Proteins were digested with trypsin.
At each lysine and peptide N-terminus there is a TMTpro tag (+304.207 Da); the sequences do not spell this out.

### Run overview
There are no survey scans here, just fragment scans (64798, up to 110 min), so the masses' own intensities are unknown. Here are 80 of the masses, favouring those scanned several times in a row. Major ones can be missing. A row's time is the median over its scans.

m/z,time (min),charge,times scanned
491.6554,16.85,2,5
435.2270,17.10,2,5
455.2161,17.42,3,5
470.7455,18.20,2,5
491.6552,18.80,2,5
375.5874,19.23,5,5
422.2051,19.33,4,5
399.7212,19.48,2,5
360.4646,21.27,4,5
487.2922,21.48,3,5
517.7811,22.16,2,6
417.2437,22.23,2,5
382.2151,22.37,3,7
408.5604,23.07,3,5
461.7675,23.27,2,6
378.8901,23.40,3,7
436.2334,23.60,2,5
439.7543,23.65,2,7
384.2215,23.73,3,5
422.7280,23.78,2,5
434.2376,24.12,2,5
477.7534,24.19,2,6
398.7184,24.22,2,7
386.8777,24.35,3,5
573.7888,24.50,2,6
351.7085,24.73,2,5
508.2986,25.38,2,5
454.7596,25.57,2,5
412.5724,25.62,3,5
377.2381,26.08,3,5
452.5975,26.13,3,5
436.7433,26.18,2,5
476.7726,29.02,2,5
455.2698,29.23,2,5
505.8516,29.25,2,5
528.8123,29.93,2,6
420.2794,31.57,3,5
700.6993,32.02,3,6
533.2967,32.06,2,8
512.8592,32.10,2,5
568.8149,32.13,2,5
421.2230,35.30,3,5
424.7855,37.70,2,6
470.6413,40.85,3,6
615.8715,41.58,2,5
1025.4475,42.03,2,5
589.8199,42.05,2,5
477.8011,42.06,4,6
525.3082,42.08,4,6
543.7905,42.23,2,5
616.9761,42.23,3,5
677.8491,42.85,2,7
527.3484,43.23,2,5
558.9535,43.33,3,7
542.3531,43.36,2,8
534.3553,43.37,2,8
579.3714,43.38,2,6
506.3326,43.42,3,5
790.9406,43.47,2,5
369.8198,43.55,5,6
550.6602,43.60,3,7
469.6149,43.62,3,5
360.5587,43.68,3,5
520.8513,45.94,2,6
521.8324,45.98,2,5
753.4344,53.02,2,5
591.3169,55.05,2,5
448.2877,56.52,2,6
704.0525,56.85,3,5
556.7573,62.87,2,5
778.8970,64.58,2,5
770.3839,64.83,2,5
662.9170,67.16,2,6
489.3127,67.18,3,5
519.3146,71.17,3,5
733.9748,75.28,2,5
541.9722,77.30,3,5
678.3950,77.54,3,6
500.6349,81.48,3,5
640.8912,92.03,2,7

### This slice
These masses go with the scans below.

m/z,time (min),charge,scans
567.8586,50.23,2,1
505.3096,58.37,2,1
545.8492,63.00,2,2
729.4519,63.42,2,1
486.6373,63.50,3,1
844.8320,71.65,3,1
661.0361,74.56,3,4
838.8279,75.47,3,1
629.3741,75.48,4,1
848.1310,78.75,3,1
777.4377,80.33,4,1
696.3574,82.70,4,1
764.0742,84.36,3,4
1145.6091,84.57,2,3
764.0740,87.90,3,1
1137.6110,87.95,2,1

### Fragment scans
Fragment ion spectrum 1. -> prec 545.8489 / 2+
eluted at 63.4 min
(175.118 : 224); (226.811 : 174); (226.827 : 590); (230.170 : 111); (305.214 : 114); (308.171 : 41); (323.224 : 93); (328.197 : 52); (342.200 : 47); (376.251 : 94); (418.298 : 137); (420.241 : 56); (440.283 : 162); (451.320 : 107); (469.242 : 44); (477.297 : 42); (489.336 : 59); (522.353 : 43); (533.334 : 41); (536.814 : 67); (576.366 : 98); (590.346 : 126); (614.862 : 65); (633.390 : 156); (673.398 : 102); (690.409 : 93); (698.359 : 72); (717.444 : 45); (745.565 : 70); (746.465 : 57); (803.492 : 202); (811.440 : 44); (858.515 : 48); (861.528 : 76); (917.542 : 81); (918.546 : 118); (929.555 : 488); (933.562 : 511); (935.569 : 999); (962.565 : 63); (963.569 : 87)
Peak labels:
175.118  y1+
673.398  y7+
418.298  b1+
489.336  b2+
576.366  b3+
633.390  b4+
746.465  b5+
803.492  b6+
328.197  y3-NH3+
305.214  tag ion
Assignment: LASGLGLR
P(correct): 99%

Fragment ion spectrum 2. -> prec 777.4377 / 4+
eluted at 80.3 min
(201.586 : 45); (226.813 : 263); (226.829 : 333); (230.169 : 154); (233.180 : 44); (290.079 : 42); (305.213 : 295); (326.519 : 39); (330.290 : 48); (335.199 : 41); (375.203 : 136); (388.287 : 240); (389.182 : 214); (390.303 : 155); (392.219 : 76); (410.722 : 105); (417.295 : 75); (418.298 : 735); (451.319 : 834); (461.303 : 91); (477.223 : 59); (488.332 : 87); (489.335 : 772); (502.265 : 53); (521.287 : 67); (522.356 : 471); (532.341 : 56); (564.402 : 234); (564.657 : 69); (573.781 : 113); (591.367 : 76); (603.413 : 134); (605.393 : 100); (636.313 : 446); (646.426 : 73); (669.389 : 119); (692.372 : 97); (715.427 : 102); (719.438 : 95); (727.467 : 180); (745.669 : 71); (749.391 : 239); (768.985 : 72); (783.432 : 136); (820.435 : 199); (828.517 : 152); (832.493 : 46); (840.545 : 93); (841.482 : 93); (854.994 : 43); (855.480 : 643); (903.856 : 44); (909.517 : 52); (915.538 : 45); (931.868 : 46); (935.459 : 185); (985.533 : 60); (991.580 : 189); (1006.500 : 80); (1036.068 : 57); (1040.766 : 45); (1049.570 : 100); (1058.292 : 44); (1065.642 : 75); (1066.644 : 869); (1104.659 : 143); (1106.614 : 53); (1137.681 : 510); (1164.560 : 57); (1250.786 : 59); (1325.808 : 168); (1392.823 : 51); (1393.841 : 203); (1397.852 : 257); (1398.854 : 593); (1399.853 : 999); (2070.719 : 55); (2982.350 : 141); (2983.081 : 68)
Peak labels:
451.319  y1+
522.356  y2+
669.389  y3+
335.199  y3++
783.432  y4+
392.219  y4++
915.538  y10++
521.287  b2+
636.313  b3+
749.391  b4+
820.435  b5+
935.459  b6+
1006.500  b7+
1164.560  b9+
855.480  b11++
985.533  b13++
1049.570  b14++
605.393  y3-CH4SO+
719.438  y4-CH4SO+
389.182  internal-PYQ
502.265  internal-PYQL
603.413  internal-GIK
305.213  tag ion
Assignment: SEDIADATGIKPYQLLNM[Oxidation]AK
P(correct): 99%
Another precursor seems to contribute: IAPELYLK/2 at m/z 777.99, with b2+ 489.335, y2+ 564.402, b4+ 715.427, y3+ 727.467, b5+ 828.517, y4+ 840.545, b6+ 991.580, y6+ 1066.644, b7+ 1104.659, y7+ 1137.681

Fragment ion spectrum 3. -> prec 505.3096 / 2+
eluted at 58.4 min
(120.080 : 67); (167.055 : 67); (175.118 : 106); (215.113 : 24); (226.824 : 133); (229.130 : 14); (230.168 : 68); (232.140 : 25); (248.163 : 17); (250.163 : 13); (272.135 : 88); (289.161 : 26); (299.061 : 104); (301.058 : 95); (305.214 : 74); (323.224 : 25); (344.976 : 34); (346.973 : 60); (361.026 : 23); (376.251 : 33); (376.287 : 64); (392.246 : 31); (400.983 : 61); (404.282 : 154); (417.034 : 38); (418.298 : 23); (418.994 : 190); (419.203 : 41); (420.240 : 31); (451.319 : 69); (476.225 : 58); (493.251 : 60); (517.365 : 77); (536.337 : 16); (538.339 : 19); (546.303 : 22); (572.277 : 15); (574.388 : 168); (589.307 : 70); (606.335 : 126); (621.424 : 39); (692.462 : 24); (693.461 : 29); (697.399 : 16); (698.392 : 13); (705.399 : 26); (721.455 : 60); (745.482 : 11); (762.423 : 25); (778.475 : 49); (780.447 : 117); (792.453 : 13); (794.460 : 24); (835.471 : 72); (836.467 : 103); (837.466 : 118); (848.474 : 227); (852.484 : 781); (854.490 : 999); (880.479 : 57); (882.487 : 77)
Peak labels:
175.118  y1+
232.140  y2+
289.161  y3+
493.251  y5+
606.335  y6+
404.282  b1+
517.365  b2+
574.388  b3+
721.455  b4+
778.475  b5+
215.113  y2-NH3+
272.135  y3-NH3+
419.203  y4-NH3+
476.225  y5-NH3+
589.307  y6-NH3+
376.287  a1+
693.461  a4+
120.080  Imm-F
305.214  tag ion
Assignment: VIGFGGR
P(correct): 99%

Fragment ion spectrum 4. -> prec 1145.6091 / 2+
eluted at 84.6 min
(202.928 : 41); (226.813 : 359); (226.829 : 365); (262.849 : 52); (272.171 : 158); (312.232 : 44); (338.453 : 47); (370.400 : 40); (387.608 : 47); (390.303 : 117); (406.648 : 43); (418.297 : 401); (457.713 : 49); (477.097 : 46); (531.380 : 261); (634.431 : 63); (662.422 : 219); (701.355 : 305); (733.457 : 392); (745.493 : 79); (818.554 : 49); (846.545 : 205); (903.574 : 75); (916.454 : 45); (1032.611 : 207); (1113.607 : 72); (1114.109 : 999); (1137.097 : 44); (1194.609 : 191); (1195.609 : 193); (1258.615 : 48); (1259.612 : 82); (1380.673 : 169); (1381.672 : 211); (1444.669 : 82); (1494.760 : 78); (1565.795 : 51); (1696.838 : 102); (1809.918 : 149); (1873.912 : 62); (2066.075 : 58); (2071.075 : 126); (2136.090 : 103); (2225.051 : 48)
Peak labels:
272.171  y2+
701.355  y6+
1258.615  y11+
1444.669  y13+
418.297  b1+
531.380  b2+
662.422  b3+
733.457  b4+
846.545  b5+
903.574  b6+
1032.611  b7+
1194.609  y11-CH4SO+
1380.673  y13-CH4SO+
390.303  a1+
634.431  a3+
1113.607  parent-CH4SO++
1137.097  parent-NH3++
1195.609  y11-CH4SO+ 13C
1381.672  y13-CH4SO+ 13C
Assignment: LLMAIGEPVM[Oxidation]VDTAQEPR
P(correct): 99%

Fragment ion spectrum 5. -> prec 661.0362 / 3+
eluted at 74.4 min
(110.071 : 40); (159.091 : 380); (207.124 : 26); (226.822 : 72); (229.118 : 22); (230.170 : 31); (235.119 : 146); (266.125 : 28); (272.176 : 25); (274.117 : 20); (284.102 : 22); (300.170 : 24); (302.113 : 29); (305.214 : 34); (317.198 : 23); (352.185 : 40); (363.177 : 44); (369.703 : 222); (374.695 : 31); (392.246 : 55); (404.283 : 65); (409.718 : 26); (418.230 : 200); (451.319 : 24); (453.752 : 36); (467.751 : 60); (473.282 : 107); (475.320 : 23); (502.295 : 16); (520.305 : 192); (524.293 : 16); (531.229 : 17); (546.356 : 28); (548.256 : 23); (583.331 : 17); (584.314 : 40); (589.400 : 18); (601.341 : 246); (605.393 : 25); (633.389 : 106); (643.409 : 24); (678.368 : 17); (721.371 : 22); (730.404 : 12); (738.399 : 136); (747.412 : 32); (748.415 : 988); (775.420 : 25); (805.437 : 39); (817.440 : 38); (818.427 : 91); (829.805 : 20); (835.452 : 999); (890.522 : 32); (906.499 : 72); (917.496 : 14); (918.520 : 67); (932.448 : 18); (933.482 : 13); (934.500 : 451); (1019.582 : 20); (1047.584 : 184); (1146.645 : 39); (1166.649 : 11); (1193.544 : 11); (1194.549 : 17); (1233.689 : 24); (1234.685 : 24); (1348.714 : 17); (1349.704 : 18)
Peak labels:
473.282  y4+
601.341  y5+
738.399  y6+
369.703  y6++
835.452  y7+
418.230  y7++
1233.689  y10+
1348.714  y11+
392.246  b1+
520.305  b2+
633.389  b3+
748.415  b4+
934.500  b5+
1047.584  b6+
1146.645  b7+
584.314  y5-NH3+
721.371  y6-NH3+
818.427  y7-NH3+
409.718  y7-NH3++
917.496  y8-NH3+
502.295  b2-H2O+
730.404  b4-H2O+
605.393  a3+
906.499  a5+
1019.582  a6+
207.124  internal-PH-CO
229.118  internal-LD
235.119  internal-PH
266.125  internal-HQ
272.176  internal-WL-CO
274.117  internal-DW-CO
300.170  internal-WL
302.113  internal-DW
363.177  internal-PHQ
548.256  internal-PHQAN
110.071  Imm-H
159.091  Imm-W
305.214  tag ion
1234.685  y10+ 13C
Assignment: SQLDWLVPHQANLR
P(correct): 99%

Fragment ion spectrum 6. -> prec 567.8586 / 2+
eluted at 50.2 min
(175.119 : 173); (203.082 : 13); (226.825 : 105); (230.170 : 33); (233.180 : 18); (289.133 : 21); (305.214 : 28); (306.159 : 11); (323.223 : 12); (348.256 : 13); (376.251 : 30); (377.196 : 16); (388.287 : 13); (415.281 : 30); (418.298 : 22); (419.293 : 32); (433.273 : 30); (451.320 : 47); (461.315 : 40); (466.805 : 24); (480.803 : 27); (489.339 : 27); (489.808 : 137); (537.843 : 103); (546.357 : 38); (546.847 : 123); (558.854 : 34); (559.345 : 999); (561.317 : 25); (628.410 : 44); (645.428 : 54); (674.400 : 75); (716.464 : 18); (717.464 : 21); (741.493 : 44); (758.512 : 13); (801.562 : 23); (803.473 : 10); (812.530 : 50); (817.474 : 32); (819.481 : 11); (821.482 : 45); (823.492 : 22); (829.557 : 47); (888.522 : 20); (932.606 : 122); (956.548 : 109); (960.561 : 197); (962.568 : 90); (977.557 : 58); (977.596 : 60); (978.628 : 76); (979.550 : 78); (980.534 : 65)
Peak labels:
175.119  y1+
306.159  y2+
377.196  y3+
561.317  y5+
674.400  y6+
461.315  b1+
758.512  b4+
829.557  b5+
415.281  b5++
480.803  b6++
289.133  y2-NH3+
628.410  b3-NH3+
741.493  b4-NH3+
812.530  b5-NH3+
801.562  a5+
558.854  parent-H2O++
559.345  parent-NH3++
305.214  tag ion
Assignment: RLALAMR
P(correct): 99%

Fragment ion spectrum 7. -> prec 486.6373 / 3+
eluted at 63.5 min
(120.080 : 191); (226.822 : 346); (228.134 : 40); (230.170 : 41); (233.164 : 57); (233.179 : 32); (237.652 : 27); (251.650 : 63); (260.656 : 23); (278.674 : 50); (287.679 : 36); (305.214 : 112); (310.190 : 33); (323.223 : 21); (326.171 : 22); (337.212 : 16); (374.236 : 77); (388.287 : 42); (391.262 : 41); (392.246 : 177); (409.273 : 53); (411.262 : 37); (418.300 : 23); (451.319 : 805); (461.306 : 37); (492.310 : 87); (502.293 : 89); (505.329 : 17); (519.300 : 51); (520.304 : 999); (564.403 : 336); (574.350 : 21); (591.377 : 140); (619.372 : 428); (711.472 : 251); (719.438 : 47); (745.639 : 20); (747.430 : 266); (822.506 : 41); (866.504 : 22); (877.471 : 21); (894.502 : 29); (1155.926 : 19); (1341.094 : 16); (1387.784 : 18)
Peak labels:
451.319  y1+
564.403  y2+
711.472  y3+
392.246  b1+
520.304  b2+
619.372  b3+
747.430  b4+
894.502  b5+
822.506  y4-NH3+
502.293  b2-H2O+
877.471  b5-NH3+
492.310  a2+
591.377  a3+
719.438  a4+
866.504  a5+
228.134  internal-QV
120.080  Imm-F
305.214  tag ion
Assignment: SQVQFLK
P(correct): 99%

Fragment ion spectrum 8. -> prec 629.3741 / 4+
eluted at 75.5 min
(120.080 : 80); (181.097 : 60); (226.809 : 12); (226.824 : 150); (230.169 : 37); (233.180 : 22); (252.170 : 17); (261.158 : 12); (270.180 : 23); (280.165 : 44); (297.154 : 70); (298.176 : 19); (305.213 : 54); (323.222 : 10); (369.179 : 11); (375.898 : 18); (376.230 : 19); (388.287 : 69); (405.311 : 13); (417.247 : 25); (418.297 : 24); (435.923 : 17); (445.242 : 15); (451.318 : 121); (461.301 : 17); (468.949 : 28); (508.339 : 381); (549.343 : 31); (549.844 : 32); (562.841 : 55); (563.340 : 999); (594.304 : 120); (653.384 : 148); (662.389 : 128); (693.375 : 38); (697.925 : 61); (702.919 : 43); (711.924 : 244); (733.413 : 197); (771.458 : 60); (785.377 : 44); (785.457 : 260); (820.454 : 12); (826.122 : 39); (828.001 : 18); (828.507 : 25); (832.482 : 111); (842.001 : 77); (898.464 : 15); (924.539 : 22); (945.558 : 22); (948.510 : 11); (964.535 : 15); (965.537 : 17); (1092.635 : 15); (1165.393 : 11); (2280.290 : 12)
Peak labels:
451.318  y1+
508.339  y2+
733.413  y5+
832.482  y6+
945.558  y7+
1092.635  y8+
594.304  b3+
693.375  b4+
563.340  b5++
662.389  b7++
711.924  b8++
785.457  b9++
842.001  b10++
653.384  b7-H2O++
702.919  b8-H2O++
261.158  internal-FL
280.165  internal-PTV-H2O
298.176  internal-PTV
445.242  internal-PTVF
120.080  Imm-F
305.213  tag ion
Assignment: SSDVKPTVFLVD[Dehydrated]GAGK
P(correct): 85%
Alternative assignments: anything else [15%]

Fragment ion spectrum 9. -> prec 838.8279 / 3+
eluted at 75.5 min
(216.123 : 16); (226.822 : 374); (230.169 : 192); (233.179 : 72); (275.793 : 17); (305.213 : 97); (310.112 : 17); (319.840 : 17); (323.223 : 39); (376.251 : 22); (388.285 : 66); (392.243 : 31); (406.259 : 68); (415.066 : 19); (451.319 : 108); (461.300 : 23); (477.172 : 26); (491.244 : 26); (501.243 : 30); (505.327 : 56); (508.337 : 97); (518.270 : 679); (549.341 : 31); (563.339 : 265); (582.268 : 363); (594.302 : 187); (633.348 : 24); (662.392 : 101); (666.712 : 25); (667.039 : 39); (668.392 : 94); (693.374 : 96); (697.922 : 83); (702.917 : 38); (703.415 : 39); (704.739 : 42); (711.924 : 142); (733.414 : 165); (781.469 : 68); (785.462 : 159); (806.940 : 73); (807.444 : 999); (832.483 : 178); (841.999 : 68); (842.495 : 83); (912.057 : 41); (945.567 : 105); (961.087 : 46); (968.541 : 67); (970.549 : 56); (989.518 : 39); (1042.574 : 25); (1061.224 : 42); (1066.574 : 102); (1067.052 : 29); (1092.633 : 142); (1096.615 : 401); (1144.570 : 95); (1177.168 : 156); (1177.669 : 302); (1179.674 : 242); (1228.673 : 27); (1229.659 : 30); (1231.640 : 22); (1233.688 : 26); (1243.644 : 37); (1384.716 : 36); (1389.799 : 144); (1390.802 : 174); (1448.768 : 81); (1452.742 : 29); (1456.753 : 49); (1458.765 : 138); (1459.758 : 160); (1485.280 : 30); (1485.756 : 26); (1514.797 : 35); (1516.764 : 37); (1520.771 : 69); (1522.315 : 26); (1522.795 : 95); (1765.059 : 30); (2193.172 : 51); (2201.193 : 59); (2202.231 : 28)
Same neutral mass as scan 8, at another charge and at about the same time. Shared peaks include scan 8's b9++, b10++, y1+, y2+, y5+, y6+, y7+ and y8+.
Peak labels:
451.319  y1+
508.337  y2+
733.414  y5+
832.483  y6+
945.567  y7+
1092.633  y8+
1389.799  y11+
961.087  y13++
392.243  b1+
594.302  b3+
693.374  b4+
563.339  b5++
662.392  b7++
711.924  b8++
785.462  b9++
841.999  b10++
702.917  b8-H2O++
703.415  b8-NH3++
305.213  tag ion
842.495  b10++ 13C
1390.802  y11+ 13C
Assignment: SSDVKPTVFLVD[Dehydrated]GAGK
P(correct): 85%
Alternative assignments: anything else [15%]

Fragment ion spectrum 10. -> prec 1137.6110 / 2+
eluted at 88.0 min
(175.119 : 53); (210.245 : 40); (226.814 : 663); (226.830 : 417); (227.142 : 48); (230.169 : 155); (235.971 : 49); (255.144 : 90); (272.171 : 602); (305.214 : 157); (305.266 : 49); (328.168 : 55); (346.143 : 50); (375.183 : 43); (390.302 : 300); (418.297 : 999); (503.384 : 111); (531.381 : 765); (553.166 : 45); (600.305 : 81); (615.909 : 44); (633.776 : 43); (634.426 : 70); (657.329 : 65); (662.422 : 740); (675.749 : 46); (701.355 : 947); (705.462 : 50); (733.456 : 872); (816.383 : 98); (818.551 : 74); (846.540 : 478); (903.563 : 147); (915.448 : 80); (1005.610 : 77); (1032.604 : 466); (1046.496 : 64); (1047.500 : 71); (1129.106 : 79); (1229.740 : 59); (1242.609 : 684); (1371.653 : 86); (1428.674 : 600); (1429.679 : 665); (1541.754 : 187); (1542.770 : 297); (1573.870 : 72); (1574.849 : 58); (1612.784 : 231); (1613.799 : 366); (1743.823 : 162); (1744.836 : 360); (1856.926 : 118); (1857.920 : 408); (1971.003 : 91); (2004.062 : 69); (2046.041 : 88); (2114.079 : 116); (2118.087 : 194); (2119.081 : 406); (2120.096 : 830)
Against scan 4, the neutral mass is about 16.00 Da lighter. The peaks in common include scan 4's b2+, b3+, b4+, b5+, b6+, b7+, y2+ and y6+. Moved by the same mass: that scan's y11+ to 1242.609, y13+ to 1428.674.
Peak labels:
175.119  y1+
272.171  y2+
600.305  y5+
701.355  y6+
816.383  y7+
915.448  y8+
1046.496  y9+
1242.609  y11+
1371.653  y12+
1428.674  y13+
1541.754  y14+
1612.784  y15+
1743.823  y16+
1856.926  y17+
418.297  b1+
531.381  b2+
662.422  b3+
733.456  b4+
846.540  b5+
903.563  b6+
1032.604  b7+
1573.870  b12+
255.144  y2-NH3+
390.302  a1+
503.384  a2+
634.426  a3+
705.462  a4+
818.551  a5+
328.168  internal-PVM
346.143  internal-MVD
305.214  tag ion
1047.500  y9+ 13C
1429.679  y13+ 13C
1542.770  y14+ 13C
1613.799  y15+ 13C
Assignment: LLMAIGEPVMVDTAQEPR
P(correct): 99%

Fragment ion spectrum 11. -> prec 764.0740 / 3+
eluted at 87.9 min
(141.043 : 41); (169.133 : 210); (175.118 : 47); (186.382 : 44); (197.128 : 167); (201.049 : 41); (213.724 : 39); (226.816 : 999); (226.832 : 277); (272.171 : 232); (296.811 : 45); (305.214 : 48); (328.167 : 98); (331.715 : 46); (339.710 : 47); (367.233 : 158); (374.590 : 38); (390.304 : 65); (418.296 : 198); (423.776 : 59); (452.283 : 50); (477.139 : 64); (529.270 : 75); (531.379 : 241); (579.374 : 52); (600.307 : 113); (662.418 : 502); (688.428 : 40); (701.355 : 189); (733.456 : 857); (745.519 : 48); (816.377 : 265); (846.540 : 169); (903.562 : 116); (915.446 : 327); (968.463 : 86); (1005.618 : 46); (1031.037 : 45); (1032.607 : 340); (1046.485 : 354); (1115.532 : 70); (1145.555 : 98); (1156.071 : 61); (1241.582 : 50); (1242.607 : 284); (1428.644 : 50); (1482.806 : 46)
Same neutral mass as scan 4, in a different charge state, but 3 min later. Shared peaks include scan 4's b2+, b3+, b4+, b5+, b6+, b7+, y2+ and y6+.
Peak labels:
175.118  y1+
272.171  y2+
529.270  y4+
600.307  y5+
701.355  y6+
816.377  y7+
915.446  y8+
418.296  b1+
531.379  b2+
662.418  b3+
733.456  b4+
846.540  b5+
903.562  b6+
1032.607  b7+
1241.582  y11-NH3+
390.304  a1+
169.133  internal-PV-CO
197.128  internal-PV
305.214  tag ion
Assignment: LLMAIGEPVM[Oxidation]VDTAQEPR
P(correct): 90%
Alternative assignments: LLMAIGEP[Oxidation]VMVDTAQEPR [5%]
The site of the modification is ambiguous.

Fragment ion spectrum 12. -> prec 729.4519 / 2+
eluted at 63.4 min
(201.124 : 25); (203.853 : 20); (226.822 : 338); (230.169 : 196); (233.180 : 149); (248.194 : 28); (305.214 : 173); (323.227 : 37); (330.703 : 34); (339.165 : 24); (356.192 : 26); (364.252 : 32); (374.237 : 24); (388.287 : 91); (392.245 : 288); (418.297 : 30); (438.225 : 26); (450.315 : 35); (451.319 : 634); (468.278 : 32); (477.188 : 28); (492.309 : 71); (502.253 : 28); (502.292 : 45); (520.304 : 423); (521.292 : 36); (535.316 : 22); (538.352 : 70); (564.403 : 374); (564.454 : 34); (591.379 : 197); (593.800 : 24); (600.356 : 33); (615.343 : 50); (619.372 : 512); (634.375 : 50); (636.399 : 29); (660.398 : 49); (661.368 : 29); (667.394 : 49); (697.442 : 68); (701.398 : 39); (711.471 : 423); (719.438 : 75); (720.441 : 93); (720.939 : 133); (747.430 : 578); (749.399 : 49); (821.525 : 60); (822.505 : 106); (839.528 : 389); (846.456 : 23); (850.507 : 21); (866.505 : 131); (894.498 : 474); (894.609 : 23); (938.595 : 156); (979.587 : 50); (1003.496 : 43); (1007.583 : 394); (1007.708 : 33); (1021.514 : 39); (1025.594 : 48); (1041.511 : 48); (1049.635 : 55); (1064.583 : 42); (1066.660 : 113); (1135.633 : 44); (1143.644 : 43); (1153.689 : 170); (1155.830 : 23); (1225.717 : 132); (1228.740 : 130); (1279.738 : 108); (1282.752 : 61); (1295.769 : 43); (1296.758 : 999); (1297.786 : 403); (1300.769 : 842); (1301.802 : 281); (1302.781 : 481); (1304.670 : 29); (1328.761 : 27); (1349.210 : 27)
The same neutral mass as scan 7, in a different charge state and at about the same time. Recurring here: that scan's b1+, b2+, b3+, b4+, b5+, y1+, y2+ and y3+.
Peak labels:
451.319  y1+
564.403  y2+
711.471  y3+
839.528  y4+
938.595  y5+
1066.660  y6+
392.245  b1+
520.304  b2+
619.372  b3+
747.430  b4+
894.498  b5+
1007.583  b6+
822.505  y4-NH3+
1049.635  y6-NH3+
502.292  b2-H2O+
364.252  a1+
492.309  a2+
591.379  a3+
719.438  a4+
866.505  a5+
979.587  a6+
720.441  parent-H2O++
720.939  parent-NH3++
356.192  internal-QVQ
305.214  tag ion
Assignment: SQVQFLK
P(correct): 99%

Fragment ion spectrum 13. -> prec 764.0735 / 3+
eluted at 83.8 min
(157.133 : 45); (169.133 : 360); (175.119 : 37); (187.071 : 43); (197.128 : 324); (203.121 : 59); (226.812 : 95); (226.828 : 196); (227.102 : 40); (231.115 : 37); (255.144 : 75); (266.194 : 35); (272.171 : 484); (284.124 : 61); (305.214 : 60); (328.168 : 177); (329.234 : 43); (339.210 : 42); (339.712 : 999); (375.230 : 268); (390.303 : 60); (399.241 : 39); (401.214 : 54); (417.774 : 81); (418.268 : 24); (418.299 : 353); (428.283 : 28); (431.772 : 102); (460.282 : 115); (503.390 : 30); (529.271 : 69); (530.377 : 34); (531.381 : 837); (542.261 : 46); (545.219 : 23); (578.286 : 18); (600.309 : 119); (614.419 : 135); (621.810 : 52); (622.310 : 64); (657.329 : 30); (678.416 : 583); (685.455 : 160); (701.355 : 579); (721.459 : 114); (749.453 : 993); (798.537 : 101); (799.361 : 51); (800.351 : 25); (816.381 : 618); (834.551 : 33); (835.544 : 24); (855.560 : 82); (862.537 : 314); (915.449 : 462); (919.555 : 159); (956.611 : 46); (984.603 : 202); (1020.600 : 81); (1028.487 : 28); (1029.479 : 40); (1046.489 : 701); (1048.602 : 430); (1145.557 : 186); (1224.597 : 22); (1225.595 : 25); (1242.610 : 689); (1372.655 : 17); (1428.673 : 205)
The same precursor as scan 11, but 4 min earlier. A modification may sit on another residue here, which would move the fragments between the two sites. Recurring here: that scan's b2+, y1+, y2+, y4+, y5+, y6+, y7+ and y8+.
Peak labels:
175.119  y1+
272.171  y2+
401.214  y3+
529.271  y4+
600.309  y5+
701.355  y6+
816.381  y7+
915.449  y8+
1046.489  y9+
1145.557  y10+
1242.610  y11+
621.810  y11++
1428.673  y13+
418.299  b1+
531.381  b2+
678.416  b3+
749.453  b4+
862.537  b5+
919.555  b6+
1048.602  b7+
255.144  y2-NH3+
799.361  y7-NH3+
1028.487  y9-H2O+
1224.597  y11-H2O+
1225.595  y11-NH3+
614.419  b3-CH4SO+
685.455  b4-CH4SO+
798.537  b5-CH4SO+
855.560  b6-CH4SO+
984.603  b7-CH4SO+
390.303  a1+
503.390  a2+
721.459  a4+
1020.600  a7+
169.133  internal-PV-CO
187.071  internal-GE
197.128  internal-PV
203.121  internal-VM-CO
227.102  internal-EP
231.115  internal-VM
284.124  internal-GEP
328.168  internal-PVM
542.261  internal-PVMVD
305.214  tag ion
622.310  y11++ 13C
Assignment: LLM[Oxidation]AIGEPVMVDTAQEPR
P(correct): 99%

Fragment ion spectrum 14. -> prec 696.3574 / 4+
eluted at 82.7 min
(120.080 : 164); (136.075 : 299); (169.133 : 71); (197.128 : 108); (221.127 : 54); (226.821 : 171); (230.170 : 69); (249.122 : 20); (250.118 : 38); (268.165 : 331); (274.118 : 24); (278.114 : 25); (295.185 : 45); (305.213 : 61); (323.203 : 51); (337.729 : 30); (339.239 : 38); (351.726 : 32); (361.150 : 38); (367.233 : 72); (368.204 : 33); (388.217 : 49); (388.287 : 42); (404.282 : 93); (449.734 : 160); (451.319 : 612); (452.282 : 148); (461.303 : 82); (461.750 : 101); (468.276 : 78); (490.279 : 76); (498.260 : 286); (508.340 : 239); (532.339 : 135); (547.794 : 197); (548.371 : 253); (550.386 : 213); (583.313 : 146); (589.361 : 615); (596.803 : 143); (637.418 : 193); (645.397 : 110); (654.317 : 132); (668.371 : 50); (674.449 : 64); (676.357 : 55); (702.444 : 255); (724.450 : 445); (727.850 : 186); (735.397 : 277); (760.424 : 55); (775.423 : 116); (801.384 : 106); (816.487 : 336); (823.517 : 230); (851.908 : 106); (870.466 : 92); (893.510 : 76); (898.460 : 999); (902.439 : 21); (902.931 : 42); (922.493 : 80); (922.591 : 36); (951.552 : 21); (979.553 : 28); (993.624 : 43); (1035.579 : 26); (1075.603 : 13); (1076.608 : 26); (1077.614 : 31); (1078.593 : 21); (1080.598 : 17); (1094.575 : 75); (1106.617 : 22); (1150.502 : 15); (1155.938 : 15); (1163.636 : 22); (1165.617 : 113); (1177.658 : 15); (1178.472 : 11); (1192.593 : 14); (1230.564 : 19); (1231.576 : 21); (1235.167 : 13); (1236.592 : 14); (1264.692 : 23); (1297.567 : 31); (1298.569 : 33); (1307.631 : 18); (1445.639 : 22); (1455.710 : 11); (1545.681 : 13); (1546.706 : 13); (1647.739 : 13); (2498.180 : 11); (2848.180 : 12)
Peak labels:
451.319  y1+
508.340  y2+
645.397  y3+
323.203  y3++
760.424  y4+
1192.593  y8+
596.803  y8++
1307.631  y9+
654.317  y9++
727.850  y10++
801.384  y11++
851.908  y12++
902.439  y13++
404.282  b1+
461.303  b2+
532.339  b3+
589.361  b4+
702.444  b5+
816.487  b6+
979.553  b7+
1080.598  b8+
1163.636  b9-H2O+
674.449  a5+
951.552  a7+
120.080  Imm-F
136.075  Imm-Y
305.213  tag ion
Assignment: VGAGINYTTFFDNGFNDHGK
P(correct): 99%

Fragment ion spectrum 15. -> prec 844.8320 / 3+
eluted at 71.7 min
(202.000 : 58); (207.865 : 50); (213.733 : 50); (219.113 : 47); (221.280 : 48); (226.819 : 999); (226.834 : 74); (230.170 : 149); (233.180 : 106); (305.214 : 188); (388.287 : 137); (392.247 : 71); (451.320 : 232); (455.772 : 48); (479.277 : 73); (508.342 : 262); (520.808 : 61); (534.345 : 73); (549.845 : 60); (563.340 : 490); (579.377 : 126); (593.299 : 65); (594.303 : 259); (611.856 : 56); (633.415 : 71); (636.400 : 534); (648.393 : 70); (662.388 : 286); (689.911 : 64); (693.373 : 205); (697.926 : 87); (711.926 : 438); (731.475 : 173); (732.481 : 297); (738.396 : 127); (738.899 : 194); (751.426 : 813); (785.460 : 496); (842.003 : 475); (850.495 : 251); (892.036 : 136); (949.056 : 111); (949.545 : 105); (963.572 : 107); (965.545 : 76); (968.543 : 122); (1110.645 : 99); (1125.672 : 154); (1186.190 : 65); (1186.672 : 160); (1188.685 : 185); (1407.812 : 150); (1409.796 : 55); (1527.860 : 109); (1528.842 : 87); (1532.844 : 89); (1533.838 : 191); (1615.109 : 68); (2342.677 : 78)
Compared with scan 8, this peptide measures about 18.01 Da heavier. Recurring here: that scan's b4+, b5++, b7++, b8++, b9++, b10++, y1+ and y2+. Moved by the same mass: scan 8's y5+ to 751.426, y6+ to 850.495, y7+ to 963.572, y8+ to 1110.645.
Peak labels:
451.320  y1+
508.342  y2+
579.377  y3+
636.400  y4+
751.426  y5+
850.495  y6+
963.572  y7+
1110.645  y8+
1407.812  y11+
392.247  b1+
479.277  b2+
594.303  b3+
693.373  b4+
1125.672  b5+
563.340  b5++
662.388  b7++
711.926  b8++
785.460  b9++
842.003  b10++
949.056  b12++
305.214  tag ion
Assignment: SSDVKPTVFLVDGAGK
P(correct): 99%

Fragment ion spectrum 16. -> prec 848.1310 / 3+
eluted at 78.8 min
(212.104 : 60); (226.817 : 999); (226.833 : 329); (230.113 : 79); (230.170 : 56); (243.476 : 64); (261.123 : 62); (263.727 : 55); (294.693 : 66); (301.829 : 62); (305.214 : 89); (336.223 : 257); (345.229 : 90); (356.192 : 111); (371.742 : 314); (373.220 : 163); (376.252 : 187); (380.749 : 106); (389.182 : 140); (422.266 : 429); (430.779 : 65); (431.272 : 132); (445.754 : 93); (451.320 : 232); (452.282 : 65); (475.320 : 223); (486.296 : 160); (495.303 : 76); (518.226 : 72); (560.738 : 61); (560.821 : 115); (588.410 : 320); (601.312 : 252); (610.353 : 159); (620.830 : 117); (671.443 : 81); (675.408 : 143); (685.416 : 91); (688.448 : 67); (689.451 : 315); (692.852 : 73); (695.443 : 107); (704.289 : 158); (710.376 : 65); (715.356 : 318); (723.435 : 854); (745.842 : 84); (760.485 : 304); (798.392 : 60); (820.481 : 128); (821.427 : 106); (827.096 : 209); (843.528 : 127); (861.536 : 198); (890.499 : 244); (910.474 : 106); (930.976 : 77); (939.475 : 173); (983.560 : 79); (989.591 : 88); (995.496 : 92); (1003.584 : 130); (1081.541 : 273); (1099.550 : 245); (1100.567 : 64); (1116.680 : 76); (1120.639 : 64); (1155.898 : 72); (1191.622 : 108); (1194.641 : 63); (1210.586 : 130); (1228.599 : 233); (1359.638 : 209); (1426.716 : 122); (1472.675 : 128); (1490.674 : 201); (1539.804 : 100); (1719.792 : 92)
Peak labels:
451.320  y1+
294.693  y2++
675.408  y3+
890.499  y5+
445.754  y5++
1003.584  y6+
1116.680  y7+
910.474  y13++
452.282  b1+
610.353  b3+
723.435  b4+
820.481  b5+
983.560  b6+
1426.716  b10+
1539.804  b11+
695.443  a4+
389.182  internal-PYQ
518.226  internal-PYQE
704.289  internal-PYQEAD
305.214  tag ion
Assignment: FTGLPYQEADLLSQSHK
P(correct): 99%

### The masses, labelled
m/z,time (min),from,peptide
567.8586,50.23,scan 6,RLALAMR
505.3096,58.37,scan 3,VIGFGGR
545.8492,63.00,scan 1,LASGLGLR
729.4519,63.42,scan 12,SQVQFLK
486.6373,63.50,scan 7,SQVQFLK
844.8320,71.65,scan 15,SSDVKPTVFLVDGAGK
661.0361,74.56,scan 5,SQLDWLVPHQANLR
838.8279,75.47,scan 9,SSDVKPTVFLVD[Dehydrated]GAGK
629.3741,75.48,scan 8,SSDVKPTVFLVD[Dehydrated]GAGK
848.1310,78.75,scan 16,FTGLPYQEADLLSQSHK
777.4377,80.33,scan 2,SEDIADATGIKPYQLLNM[Oxidation]AK
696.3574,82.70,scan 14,VGAGINYTTFFDNGFNDHGK
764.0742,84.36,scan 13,LLM[Oxidation]AIGEPVMVDTAQEPR
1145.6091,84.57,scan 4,LLMAIGEPVM[Oxidation]VDTAQEPR
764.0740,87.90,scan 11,LLMAIGEPVM[Oxidation]VDTAQEPR (site uncertain)
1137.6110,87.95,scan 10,LLMAIGEPVMVDTAQEPR